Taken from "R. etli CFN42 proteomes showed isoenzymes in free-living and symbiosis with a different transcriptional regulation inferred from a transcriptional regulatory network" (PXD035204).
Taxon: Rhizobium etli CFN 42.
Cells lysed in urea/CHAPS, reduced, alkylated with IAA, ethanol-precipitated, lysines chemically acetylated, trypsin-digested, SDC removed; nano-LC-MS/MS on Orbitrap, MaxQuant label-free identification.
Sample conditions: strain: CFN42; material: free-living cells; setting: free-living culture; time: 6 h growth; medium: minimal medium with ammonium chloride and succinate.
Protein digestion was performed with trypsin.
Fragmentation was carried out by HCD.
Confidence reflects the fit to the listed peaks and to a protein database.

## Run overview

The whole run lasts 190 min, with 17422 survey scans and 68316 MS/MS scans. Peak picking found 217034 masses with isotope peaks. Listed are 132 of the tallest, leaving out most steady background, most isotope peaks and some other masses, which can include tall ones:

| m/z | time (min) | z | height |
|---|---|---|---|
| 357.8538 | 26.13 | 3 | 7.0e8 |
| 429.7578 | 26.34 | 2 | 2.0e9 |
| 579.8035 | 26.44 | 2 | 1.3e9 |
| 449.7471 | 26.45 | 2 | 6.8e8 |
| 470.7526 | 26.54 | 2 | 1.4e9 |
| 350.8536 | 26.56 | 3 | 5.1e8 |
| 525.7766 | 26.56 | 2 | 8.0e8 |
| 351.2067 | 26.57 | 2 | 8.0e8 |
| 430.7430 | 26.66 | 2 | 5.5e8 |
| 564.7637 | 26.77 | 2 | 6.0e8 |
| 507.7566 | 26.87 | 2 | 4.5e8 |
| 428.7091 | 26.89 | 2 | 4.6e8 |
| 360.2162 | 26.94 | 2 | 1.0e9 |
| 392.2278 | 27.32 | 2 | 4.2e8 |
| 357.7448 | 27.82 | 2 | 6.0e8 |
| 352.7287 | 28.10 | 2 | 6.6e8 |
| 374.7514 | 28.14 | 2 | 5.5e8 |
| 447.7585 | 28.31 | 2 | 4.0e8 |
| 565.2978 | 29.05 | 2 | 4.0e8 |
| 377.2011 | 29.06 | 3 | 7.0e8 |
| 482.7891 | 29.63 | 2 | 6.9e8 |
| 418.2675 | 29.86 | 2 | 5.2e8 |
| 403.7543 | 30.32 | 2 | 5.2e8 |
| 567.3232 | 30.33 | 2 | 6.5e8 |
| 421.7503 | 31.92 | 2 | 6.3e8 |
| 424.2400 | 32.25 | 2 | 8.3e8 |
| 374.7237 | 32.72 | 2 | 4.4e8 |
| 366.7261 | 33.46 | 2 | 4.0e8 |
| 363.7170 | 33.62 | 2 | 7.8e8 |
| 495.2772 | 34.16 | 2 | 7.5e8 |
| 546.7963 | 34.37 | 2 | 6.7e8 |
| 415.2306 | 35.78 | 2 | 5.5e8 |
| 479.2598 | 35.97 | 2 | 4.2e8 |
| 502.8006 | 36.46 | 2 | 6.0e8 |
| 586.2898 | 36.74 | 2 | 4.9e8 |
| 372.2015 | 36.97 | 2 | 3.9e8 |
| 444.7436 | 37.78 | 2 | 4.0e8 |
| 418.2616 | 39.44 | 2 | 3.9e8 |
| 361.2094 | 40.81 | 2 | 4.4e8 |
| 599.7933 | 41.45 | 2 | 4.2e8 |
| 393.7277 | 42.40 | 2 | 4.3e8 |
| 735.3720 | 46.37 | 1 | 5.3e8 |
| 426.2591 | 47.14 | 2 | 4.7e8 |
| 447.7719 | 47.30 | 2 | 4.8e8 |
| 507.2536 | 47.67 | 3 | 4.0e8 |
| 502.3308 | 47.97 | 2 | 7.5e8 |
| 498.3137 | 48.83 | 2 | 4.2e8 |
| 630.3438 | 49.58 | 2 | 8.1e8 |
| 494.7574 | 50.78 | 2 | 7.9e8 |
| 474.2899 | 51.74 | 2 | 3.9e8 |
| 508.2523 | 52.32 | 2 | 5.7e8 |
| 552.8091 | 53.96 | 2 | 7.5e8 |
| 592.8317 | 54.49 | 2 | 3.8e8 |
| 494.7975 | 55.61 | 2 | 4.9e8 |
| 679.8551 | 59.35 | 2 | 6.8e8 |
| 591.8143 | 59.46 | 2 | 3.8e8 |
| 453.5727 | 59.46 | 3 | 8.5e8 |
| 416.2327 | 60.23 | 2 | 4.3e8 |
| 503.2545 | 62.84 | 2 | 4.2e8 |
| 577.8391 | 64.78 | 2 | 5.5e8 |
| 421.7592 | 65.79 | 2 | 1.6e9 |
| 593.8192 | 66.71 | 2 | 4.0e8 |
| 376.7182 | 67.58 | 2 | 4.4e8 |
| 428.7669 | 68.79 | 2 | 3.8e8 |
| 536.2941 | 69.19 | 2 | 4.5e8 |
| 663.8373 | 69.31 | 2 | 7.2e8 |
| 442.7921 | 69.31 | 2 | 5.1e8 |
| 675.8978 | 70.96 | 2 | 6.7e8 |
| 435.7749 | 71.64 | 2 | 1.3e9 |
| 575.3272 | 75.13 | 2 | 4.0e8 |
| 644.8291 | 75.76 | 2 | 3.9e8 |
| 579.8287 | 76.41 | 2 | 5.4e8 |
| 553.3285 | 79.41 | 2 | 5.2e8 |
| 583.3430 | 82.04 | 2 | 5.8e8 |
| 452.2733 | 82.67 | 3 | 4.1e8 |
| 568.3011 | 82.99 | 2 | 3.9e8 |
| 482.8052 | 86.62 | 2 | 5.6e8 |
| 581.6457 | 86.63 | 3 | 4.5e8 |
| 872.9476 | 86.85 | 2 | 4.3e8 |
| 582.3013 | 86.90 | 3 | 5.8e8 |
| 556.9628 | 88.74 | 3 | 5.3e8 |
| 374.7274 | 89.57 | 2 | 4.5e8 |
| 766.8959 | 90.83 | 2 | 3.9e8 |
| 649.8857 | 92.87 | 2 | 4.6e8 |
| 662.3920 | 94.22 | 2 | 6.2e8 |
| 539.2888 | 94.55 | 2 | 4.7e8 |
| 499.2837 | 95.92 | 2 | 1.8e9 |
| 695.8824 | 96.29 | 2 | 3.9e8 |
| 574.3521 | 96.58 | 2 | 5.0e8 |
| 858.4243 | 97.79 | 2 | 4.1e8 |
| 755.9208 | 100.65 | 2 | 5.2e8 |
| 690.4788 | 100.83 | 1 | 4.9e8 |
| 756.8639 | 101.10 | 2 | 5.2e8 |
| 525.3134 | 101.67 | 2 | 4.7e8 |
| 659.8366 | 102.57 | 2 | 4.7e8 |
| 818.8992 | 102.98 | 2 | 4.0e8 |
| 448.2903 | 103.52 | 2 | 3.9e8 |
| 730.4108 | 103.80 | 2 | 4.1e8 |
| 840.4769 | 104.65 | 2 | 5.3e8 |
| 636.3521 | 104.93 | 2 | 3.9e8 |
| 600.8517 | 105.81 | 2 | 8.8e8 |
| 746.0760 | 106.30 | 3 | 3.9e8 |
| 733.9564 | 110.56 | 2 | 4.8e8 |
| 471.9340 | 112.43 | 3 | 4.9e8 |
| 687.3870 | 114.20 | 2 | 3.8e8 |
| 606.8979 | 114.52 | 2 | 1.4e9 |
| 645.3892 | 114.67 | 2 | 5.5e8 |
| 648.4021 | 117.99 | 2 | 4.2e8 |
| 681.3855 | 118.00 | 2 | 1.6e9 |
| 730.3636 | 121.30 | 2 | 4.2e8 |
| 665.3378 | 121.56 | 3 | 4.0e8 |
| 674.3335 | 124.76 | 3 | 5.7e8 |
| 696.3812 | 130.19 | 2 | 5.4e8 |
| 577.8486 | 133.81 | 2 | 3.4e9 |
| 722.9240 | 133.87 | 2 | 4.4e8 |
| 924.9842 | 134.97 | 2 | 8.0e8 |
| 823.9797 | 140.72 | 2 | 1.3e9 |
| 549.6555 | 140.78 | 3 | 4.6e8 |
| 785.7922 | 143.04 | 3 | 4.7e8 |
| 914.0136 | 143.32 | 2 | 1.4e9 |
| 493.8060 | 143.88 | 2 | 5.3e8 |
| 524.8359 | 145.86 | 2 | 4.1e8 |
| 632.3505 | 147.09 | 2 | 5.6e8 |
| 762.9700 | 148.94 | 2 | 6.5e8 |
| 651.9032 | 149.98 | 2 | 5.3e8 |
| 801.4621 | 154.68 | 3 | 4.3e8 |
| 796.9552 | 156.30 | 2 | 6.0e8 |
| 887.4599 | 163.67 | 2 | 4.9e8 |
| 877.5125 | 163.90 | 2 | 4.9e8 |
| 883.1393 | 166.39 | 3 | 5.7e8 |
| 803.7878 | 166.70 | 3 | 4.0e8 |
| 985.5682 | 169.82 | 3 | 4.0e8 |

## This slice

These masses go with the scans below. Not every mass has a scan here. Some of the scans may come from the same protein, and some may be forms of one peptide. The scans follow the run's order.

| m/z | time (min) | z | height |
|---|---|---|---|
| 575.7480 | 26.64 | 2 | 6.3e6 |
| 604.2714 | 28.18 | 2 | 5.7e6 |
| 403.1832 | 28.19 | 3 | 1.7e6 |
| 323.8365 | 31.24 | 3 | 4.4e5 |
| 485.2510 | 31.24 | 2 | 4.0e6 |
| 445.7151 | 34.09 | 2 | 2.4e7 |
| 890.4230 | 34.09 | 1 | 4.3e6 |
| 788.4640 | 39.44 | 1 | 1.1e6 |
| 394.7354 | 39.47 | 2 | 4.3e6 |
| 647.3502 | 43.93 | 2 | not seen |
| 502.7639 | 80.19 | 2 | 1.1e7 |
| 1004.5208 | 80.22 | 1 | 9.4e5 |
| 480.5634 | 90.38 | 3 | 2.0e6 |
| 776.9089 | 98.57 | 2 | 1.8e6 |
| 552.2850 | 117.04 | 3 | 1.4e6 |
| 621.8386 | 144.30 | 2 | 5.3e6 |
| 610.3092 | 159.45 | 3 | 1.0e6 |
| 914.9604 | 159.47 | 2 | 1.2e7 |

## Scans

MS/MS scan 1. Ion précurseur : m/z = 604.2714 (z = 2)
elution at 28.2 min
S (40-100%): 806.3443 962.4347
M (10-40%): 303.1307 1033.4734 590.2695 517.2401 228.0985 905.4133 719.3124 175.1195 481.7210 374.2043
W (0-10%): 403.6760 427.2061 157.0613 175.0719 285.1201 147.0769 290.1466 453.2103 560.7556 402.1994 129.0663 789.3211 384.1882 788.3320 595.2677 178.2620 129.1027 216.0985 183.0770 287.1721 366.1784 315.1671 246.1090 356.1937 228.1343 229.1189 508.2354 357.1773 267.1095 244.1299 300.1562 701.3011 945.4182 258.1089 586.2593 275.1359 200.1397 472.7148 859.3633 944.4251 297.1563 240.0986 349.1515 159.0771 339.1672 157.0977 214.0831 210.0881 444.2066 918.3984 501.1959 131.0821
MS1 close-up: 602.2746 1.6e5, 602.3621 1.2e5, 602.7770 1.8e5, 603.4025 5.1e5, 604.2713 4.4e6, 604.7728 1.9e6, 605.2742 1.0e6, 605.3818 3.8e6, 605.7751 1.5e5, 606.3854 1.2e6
Ion assignments: y1 +R at 175.12; y2 +D at 290.15; y3 +H at 427.21; y4 +Y at 590.27; y5 +E at 719.31; y6 +S at 806.34; y6++ at 403.68; y7 +V at 905.41; y7++ at 453.21; y8 +G at 962.43; y8++ at 481.72; y9 +A at 1033.47; y9++ at 517.24; y10++ +S at 560.76; b2 +SS at 175.07; b3 +A at 246.11; b4 +G at 303.13; b5 +V at 402.20; b9 at 918.40; y5-H2O at 701.30; y6-H2O at 788.33; y6-NH3 at 789.32; y7-H2O++ at 444.21; y8-H2O at 944.43; y8-H2O++ at 472.71; y9-H2O++ at 508.24; b2-H2O at 157.06; b3-H2O at 228.10; b4-H2O at 285.12; b5-H2O at 384.19; a2 at 147.08; a4 at 275.14; a5 at 374.20; precursor-H2O++ at 595.27; internal AG at 129.07; internal GV-CO at 129.10; internal SA-CO at 131.08; internal GV at 157.10; internal SA at 159.08; internal SAG at 216.10; internal AGV at 228.13; internal GVS at 244.13; internal SAGV at 315.17
Leading candidate: SSAGVSEYHDR [almost certain, 99%]

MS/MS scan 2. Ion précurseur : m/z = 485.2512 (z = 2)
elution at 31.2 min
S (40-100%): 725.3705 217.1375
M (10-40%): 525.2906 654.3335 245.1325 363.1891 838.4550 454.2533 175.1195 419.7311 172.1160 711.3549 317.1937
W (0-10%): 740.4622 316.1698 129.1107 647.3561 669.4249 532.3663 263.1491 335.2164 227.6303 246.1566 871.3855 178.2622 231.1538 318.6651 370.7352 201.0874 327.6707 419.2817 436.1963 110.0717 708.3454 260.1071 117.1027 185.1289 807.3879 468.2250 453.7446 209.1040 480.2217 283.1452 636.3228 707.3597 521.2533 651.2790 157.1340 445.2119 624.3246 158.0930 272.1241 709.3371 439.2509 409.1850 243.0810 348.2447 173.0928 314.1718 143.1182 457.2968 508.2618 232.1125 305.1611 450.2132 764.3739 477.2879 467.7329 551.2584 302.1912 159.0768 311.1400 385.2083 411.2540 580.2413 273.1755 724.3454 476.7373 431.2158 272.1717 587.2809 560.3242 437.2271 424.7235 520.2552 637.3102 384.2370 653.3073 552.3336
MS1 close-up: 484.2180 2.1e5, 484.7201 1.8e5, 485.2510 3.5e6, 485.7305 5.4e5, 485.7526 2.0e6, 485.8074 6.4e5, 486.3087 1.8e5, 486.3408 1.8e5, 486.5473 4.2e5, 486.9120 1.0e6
Ion assignments: y1 +R at 175.12; y2 +A at 246.16; y3 +A at 317.19; y4 +H at 454.25; y4++ at 227.63; y5 +A at 525.29; y5++ at 263.15; y6 +E at 654.33; y6++ at 327.67; y7 +A at 725.37; y7++ at 363.19; y8 +L at 838.46; y8++ at 419.73; b2 +ML at 245.13; b3 +A at 316.17; b4 +E at 445.21; b6 +AH at 653.31; b7 +A at 724.35; y1-NH3 at 158.09; y4-NH3 at 437.23; y5-NH3 at 508.26; y6-H2O at 636.32; y6-NH3 at 637.31; y6-H2O++ at 318.67; y7-H2O at 707.36; y7-NH3 at 708.35; a2 at 217.14; precursor-NH3++ at 476.74; internal LA-CO at 157.13; internal AE-CO at 173.09; internal LA at 185.13; internal AE at 201.09; internal AH at 209.10; internal AEA at 272.12; internal LAE at 314.17; internal LAEA at 385.21; internal AEAH at 409.19; imm(H) at 110.07
Leading candidate: MLAEAHAAR [almost certain, 99%]

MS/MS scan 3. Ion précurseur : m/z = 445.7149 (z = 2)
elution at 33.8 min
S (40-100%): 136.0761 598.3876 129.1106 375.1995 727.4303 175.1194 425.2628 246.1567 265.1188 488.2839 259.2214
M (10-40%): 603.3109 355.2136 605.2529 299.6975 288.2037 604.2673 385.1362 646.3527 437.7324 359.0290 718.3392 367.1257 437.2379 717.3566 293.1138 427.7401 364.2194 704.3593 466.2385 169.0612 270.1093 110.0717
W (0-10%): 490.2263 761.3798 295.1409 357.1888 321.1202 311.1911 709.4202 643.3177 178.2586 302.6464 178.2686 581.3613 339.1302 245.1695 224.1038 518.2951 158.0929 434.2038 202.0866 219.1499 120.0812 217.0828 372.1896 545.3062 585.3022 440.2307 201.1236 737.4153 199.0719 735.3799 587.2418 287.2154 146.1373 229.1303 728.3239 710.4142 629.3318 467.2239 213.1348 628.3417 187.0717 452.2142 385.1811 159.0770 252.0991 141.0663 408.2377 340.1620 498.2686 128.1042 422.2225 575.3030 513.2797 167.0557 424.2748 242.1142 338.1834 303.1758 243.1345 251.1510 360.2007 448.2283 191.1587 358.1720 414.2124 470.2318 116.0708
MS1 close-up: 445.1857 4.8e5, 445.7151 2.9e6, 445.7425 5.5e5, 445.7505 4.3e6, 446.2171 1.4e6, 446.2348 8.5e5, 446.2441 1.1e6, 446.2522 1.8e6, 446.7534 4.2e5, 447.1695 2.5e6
Ion assignments: y1 +R at 175.12; y2 +A at 246.16; y3 +E at 375.20; y4 +L at 488.28; y5 +D at 603.31; y6 +T at 704.36; y7 +G at 761.38; b2 +EG at 187.07; y1-NH3 at 158.09; y2-NH3 at 229.13; y3-H2O at 357.19; y3-NH3 at 358.17; y5-H2O at 585.30; y7-H2O++ at 372.19; b2-H2O at 169.06; b3-H2O at 270.11; b4-H2O at 385.14; a2 at 159.08
Leading candidate: EGTDLEAR [almost certain, 99%]

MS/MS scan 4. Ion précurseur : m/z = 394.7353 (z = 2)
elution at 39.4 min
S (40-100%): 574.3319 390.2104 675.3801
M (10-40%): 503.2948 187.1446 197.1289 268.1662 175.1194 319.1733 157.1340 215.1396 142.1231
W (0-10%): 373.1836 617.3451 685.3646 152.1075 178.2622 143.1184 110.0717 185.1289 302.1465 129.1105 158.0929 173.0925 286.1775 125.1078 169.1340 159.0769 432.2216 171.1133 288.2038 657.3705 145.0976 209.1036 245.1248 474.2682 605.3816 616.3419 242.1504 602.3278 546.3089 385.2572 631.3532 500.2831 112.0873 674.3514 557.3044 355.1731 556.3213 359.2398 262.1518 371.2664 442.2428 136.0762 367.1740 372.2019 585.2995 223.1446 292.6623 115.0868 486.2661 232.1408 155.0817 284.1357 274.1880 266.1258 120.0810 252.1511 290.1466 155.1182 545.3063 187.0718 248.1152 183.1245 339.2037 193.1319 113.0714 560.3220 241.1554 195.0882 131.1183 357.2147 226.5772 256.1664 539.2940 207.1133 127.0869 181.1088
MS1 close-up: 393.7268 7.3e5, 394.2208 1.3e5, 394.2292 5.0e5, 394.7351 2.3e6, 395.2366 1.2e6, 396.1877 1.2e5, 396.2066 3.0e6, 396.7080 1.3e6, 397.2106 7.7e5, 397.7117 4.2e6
Ion assignments: y1 +R at 175.12; y2 +S at 262.15; y3 +G at 319.17; y4 +A at 390.21; y5 +I at 503.29; y5++ at 252.15; y6 +A at 574.33; y7 +T at 675.38; b2 +LT at 215.14; b3 +A at 286.18; y1-NH3 at 158.09; y2-NH3 at 245.12; y3-NH3 at 302.15; y4-H2O at 372.20; y4-NH3 at 373.18; y5-NH3 at 486.27; y6-H2O at 556.32; y6-NH3 at 557.30; y7-H2O at 657.37; b2-H2O at 197.13; b3-H2O at 268.17; a2 at 187.14; internal TA-CO at 145.10; internal TA-H2O at 155.08; internal AI-CO at 157.13; internal TA at 173.09; internal AI at 185.13; internal IAG at 242.15; internal AIA at 256.17; internal TAIA at 357.21; imm(R-NH3) at 112.09
Leading candidate: LTAIAGSR [almost certain, 99%]

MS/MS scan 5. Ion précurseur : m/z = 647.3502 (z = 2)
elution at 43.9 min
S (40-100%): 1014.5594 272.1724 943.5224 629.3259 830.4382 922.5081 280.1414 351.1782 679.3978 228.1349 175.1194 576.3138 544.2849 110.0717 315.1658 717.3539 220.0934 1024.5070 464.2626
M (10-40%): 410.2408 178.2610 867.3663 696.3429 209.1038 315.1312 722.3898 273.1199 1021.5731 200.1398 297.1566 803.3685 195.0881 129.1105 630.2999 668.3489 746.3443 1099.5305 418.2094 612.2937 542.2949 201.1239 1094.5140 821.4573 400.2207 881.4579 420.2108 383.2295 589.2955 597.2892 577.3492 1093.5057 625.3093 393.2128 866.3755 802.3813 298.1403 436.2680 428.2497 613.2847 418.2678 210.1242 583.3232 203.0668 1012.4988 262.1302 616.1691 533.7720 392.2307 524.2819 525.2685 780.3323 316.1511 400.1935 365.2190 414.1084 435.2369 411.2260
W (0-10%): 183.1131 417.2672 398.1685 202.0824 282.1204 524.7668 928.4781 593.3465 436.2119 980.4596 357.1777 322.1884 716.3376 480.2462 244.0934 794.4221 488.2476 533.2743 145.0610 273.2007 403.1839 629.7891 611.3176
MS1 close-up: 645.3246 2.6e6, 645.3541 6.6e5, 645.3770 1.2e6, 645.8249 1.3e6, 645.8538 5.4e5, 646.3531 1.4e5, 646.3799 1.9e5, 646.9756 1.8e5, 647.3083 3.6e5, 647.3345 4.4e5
Ion assignments: y1 +R at 175.12; y2 +P at 272.17; y4 +SE at 488.25; y5 +T at 589.30; y6 +Q at 717.35; y7 +I at 830.44; y8 +L at 943.52; y9 +A at 1014.56; y10++ +H at 576.31; b3 +AAH at 280.14; b4 +A at 351.18; b5 +L at 464.26; b6 +I at 577.35; b3-H2O at 262.13; a5 at 436.27; internal HAL at 322.19; imm(H) at 110.07
Leading candidate: AAHALIQTSEPR [almost certain, 99%]

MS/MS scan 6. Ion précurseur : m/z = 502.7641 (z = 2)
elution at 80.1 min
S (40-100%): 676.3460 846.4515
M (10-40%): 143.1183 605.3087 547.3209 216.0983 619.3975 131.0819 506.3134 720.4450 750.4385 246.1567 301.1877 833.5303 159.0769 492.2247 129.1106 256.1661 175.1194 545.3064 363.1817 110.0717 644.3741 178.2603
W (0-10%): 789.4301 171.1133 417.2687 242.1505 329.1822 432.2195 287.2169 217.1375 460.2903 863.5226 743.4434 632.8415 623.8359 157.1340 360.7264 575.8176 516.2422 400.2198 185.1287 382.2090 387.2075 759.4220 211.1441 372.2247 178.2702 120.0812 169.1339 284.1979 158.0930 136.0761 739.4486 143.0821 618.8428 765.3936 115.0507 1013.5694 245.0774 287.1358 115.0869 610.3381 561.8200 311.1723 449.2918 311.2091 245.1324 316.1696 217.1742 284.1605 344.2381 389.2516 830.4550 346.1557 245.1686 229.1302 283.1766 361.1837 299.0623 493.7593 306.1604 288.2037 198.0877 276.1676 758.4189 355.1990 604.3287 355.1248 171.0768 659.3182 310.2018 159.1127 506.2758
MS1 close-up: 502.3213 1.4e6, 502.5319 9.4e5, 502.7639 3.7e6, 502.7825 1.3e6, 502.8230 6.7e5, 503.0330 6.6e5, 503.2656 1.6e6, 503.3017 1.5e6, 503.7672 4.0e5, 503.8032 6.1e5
Ion assignments: y1 +R at 175.12; y2 +M at 306.16; y3 +G at 363.18; y4 +E at 492.22; y5 +L at 605.31; y6 +A at 676.35; y7 +I at 789.43; y8 +G at 846.45; b2 +SA at 159.08; b3 +G at 216.10; b4 +I at 329.18; b5 +A at 400.22; y1-NH3 at 158.09; y3-NH3 at 346.16; y6-NH3 at 659.32; b3-H2O at 198.09; b4-H2O at 311.17; b5-H2O at 382.21; a2 at 131.08; a4 at 301.19; a5 at 372.22; precursor-H2O++ at 493.76; internal GI-CO at 143.12; internal IA-CO at 157.13; internal GI at 171.11; internal IA at 185.13; internal AGI at 242.15
Leading candidate: SAGIALEGMR [almost certain, 99%]

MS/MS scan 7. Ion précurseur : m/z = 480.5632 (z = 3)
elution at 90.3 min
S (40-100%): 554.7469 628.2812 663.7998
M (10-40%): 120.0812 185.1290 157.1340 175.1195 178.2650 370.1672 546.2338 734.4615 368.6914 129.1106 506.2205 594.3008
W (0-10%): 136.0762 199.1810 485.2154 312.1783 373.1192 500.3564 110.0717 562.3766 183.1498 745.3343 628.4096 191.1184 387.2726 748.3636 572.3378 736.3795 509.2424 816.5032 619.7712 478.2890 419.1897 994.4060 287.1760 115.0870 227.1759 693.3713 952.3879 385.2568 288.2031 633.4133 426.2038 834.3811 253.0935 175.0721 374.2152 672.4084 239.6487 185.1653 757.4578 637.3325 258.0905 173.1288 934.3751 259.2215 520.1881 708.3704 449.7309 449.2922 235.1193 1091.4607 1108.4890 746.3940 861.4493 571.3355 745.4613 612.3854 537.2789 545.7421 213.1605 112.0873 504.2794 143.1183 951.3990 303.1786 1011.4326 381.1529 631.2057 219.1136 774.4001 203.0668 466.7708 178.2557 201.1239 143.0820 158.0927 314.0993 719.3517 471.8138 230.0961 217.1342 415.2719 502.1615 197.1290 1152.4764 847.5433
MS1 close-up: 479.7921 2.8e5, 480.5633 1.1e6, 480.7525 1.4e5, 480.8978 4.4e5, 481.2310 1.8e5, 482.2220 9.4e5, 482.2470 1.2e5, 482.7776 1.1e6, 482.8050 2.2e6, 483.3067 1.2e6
Ion assignments: y1 +R at 175.12; y3 +FR at 478.29; y3++ at 239.65; y5 +EE at 736.38; y5++ at 368.69; y6++ +D at 426.20; y7 +C(+57.02) at 1011.43; y7++ at 506.22; y8 +P at 1108.49; y8++ at 554.75; y8+++ at 370.17; y9++ +F at 628.28; y9+++ at 419.19; y10++ +A at 663.80; b2 +IA at 185.13; y1-NH3 at 158.09; y5-NH3 at 719.35; y6-NH3 at 834.38; y7-NH3 at 994.41; y8-H2O++ at 545.74; y8-NH3++ at 546.23; y9-NH3++ at 619.77; b9-H2O at 1091.46; a2 at 157.13; internal AF-CO at 191.12; internal AF at 219.11; internal PC(+57.02)-CO at 230.10; internal PC(+57.02) at 258.09; internal PC(+57.02)D at 373.12; internal PC(+57.02)DE at 502.16; internal FPC(+57.02)D at 520.19; internal PC(+57.02)DEE at 631.21; imm(R-NH3) at 112.09; imm(F) at 120.08
Leading candidate: IAFPC(+57.02)DEEFRR [almost certain, 99%]

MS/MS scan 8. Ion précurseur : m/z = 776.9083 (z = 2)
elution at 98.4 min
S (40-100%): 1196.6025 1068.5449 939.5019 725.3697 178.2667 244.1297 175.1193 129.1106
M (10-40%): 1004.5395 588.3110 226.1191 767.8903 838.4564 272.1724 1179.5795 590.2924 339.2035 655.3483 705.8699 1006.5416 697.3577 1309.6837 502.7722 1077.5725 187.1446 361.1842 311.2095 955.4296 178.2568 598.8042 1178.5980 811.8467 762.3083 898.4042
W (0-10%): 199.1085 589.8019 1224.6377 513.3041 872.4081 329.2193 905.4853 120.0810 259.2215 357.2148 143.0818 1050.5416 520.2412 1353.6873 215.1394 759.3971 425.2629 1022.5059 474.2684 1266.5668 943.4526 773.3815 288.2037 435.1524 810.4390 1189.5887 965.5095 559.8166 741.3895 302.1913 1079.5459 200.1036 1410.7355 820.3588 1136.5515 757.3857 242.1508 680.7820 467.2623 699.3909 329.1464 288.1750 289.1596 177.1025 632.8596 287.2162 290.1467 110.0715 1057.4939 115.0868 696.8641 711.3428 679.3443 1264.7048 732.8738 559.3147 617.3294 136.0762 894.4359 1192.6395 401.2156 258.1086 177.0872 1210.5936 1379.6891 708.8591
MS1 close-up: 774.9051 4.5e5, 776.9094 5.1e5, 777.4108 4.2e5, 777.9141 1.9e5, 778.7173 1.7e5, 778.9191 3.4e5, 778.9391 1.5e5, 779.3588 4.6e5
Ion assignments: y1 +R at 175.12; y2 +D at 290.15; y3 +A at 361.18; y4 +I at 474.27; y5 +N at 588.31; y6 +H at 725.37; y7 +I at 838.46; y8 +T at 939.50; y9 +E at 1068.54; y10 +Q at 1196.60; y10++ at 598.80; y11 +I at 1309.68; y11++ at 655.35; y12 +T at 1410.74; y12++ at 705.87; y13++ +A at 741.39; b2 +AA at 143.08; b3 +T at 244.13; b4 +I at 357.21; b9 at 965.51; b10 +N at 1079.55; b11 +I at 1192.64; y9-H2O at 1050.54; y10-H2O at 1178.60; y10-NH3 at 1179.58; y10-H2O++ at 589.80; y10-NH3++ at 590.29; y12-H2O++ at 696.86; y13-NH3++ at 732.87; b3-H2O at 226.12; b4-H2O at 339.20; b5-H2O at 467.26; b7-H2O at 697.36; b8-H2O at 810.44; a2 at 115.09; a4 at 329.22; internal TI-CO at 187.14; internal TI at 215.14; internal IQ at 242.15; internal QE at 258.11; imm(H) at 110.07
Leading candidate: AATIQETIHNIADR [almost certain, 99%]

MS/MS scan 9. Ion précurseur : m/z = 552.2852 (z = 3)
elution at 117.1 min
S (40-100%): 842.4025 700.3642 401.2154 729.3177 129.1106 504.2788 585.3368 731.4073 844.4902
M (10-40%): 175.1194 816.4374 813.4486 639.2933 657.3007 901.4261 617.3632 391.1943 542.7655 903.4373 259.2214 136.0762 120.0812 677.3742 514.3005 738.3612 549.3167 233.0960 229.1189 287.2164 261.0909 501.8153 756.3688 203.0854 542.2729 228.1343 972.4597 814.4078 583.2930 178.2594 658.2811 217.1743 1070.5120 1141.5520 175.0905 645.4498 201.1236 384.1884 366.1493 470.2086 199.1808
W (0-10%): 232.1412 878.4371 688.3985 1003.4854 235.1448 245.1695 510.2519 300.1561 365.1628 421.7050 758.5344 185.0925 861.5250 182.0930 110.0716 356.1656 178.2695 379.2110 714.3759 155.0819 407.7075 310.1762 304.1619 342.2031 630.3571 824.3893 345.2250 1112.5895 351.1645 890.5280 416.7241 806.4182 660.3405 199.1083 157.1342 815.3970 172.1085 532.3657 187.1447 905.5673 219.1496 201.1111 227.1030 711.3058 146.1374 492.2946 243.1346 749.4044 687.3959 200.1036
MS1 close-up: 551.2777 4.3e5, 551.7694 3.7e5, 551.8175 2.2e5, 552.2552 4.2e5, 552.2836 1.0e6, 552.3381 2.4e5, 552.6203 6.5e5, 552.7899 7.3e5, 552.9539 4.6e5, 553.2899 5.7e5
Ion assignments: y1 +R at 175.12; y2 +E at 304.16; y3 +P at 401.22; y3++ at 201.11; y4 +L at 514.30; y5 +A at 585.34; y6 +D at 700.36; y7 +L at 813.45; b6 at 658.28; b7 +A at 729.32; b7++ at 365.16; b8 +L at 842.40; b8++ at 421.71; b10 +LD at 1070.51; b11 +A at 1141.55; y3-NH3 at 384.19; b7-H2O at 711.31; b8-H2O at 824.39; a8 at 814.41; internal LDA at 300.16; internal LLD at 342.20
Leading candidate: EDRGEAALLDALPER [almost certain, 99%]

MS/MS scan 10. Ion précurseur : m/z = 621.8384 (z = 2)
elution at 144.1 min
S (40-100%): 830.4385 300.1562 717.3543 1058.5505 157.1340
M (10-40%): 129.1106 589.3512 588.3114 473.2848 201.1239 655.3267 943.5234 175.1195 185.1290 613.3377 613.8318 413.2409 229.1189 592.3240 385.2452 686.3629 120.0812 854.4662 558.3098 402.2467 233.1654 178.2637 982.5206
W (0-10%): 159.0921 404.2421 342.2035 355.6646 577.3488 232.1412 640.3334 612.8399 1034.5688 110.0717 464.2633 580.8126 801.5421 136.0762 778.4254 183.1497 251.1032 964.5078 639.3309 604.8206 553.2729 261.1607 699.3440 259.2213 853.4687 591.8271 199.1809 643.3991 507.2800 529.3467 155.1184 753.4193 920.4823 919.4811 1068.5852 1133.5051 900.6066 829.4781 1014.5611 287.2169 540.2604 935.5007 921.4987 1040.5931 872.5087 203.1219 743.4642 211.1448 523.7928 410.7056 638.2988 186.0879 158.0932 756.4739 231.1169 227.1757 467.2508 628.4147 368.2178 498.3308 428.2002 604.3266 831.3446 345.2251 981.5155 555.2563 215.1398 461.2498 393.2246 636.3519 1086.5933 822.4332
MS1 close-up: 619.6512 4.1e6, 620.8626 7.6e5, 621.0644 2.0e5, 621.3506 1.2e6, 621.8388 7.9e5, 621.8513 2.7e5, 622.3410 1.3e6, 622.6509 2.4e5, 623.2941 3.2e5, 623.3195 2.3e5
Ion assignments: y1 +R at 175.12; y2 +G at 232.14; y3 +L at 345.23; y4 +G at 402.25; y5 +A at 473.28; y6 +D at 588.31; y7 +E at 717.35; y8 +L at 830.44; y9 +I at 943.52; y10 +D at 1058.55; b2 +AL at 185.13; b3 +D at 300.16; b4 +I at 413.24; y1-NH3 at 158.09; y7-H2O at 699.34; a2 at 157.13; a4 at 385.25; precursor-H2O++ at 612.84; internal IL-CO at 199.18; internal LD-CO at 201.12; internal IL at 227.18; internal LD at 229.12; internal LDI at 342.20
Leading candidate: ALDILEDAGLGR [almost certain, 99%]

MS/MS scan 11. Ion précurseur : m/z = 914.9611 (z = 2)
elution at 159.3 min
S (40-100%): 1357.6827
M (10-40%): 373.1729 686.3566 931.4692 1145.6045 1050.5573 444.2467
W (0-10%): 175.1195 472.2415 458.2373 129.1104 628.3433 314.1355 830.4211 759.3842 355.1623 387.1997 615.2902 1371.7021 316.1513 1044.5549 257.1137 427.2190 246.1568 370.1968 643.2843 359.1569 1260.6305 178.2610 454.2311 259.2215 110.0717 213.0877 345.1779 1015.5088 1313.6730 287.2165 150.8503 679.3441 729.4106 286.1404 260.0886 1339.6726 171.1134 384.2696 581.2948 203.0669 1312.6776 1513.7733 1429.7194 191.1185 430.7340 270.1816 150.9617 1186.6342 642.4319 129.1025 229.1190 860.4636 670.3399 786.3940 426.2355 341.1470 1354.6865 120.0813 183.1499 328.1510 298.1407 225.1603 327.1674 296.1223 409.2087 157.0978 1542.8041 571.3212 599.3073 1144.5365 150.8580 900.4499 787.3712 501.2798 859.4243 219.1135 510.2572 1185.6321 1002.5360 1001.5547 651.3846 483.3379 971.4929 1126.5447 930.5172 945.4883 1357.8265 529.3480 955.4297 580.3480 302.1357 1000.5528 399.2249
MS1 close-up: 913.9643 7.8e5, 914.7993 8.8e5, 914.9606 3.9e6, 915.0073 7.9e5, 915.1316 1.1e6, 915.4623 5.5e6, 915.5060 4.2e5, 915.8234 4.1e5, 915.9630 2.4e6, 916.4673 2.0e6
Ion assignments: y1 +R at 175.12; y3 +PD at 387.20; y4 +A at 458.24; y5 +I at 571.32; y6 +G at 628.34; y7 +M at 759.38; y8 +A at 830.42; y9 +T at 931.47; y10 +L at 1044.55; y11 +T at 1145.60; y12 +D at 1260.63; y13 +P at 1357.68; y13++ at 679.34; y15 +GV at 1513.77; b2 +SD at 203.07; b3 +L at 316.15; b4 +G at 373.17; b5 +V at 472.24; y13-H2O at 1339.67; y13-H2O++ at 670.34; b3-H2O at 298.14; b4-H2O at 355.16; b5-H2O at 454.23; a4 at 345.18; a5 at 444.25; internal GV-CO at 129.10; internal GV at 157.10; internal LG at 171.11; internal PD at 213.09; internal DL at 229.12; internal LGV at 270.18; internal DLG at 286.14; internal PDT-H2O at 296.12; internal PDT at 314.14; internal PDTL at 427.22; internal PDTLTA at 599.31
Leading candidate: SDLGVPDTLTAMGIAPDR [almost certain, 99%]

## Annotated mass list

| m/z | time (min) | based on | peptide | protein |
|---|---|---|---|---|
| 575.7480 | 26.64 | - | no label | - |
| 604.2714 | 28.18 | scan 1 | SSAGVSEYHDR | Hypothetical conserved protein (Q2JZX5) |
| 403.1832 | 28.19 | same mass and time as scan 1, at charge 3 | SSAGVSEYHDR | Hypothetical conserved protein (Q2JZX5) |
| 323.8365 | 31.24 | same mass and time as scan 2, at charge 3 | MLAEAHAAR | Probable RNA methylase protein (Q2K4Y4) |
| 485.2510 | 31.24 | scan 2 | MLAEAHAAR | Probable RNA methylase protein (Q2K4Y4) |
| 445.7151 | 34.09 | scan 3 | EGTDLEAR | Alcohol dehydrogenase 2 (Q2K684) |
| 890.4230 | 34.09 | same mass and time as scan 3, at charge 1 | EGTDLEAR | Alcohol dehydrogenase 2 (Q2K684) |
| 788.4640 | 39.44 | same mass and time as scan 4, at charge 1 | LTAIAGSR | Hypothetical conserved protein (Q2JZX5) |
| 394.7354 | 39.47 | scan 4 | LTAIAGSR | Hypothetical conserved protein (Q2JZX5) |
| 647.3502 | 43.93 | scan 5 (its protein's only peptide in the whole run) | AAHALIQTSEPR | fucUch1 (rests on one peptide) |
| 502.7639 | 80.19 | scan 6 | SAGIALEGMR | Alcohol dehydrogenase 2 (Q2K684) |
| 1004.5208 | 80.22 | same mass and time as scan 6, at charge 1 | SAGIALEGMR | Alcohol dehydrogenase 2 (Q2K684) |
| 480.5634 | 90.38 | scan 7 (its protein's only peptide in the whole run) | IAFPC(+57.02)DEEFRR | Hypothetical conserved protein (Q2K6W9) (rests on one peptide) |
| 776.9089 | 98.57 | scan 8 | AATIQETIHNIADR | Hypothetical conserved protein (Q2JZX5) |
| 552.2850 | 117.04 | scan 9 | EDRGEAALLDALPER | Probable RNA methylase protein (Q2K4Y4) |
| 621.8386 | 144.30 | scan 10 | ALDILEDAGLGR | Alcohol dehydrogenase 2 (Q2K684) |
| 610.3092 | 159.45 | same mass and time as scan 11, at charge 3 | SDLGVPDTLTAMGIAPDR | Alcohol dehydrogenase 2 (Q2K684) |
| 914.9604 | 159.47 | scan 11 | SDLGVPDTLTAMGIAPDR | Alcohol dehydrogenase 2 (Q2K684) |

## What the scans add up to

- Scans 1, 4 and 8: 3 peptides of Hypothetical conserved protein (RHE_PE00437, Q2JZX5). These scans cover residues 17-27, 305-312 and 352-365 of its 420 residues.
- Scans 2 and 9: 2 peptides of Probable RNA methylase protein (RHE_CH03339, Q2K4Y4). These scans cover residues 43-51 and 109-123 of its 273 residues.
- Scans 3, 6, 10 and 11: 4 peptides of Alcohol dehydrogenase 2 (RHE_CH02884, Q2K684). These scans cover residues 90-101, 256-265, 277-284 and 368-385 of its 419 residues.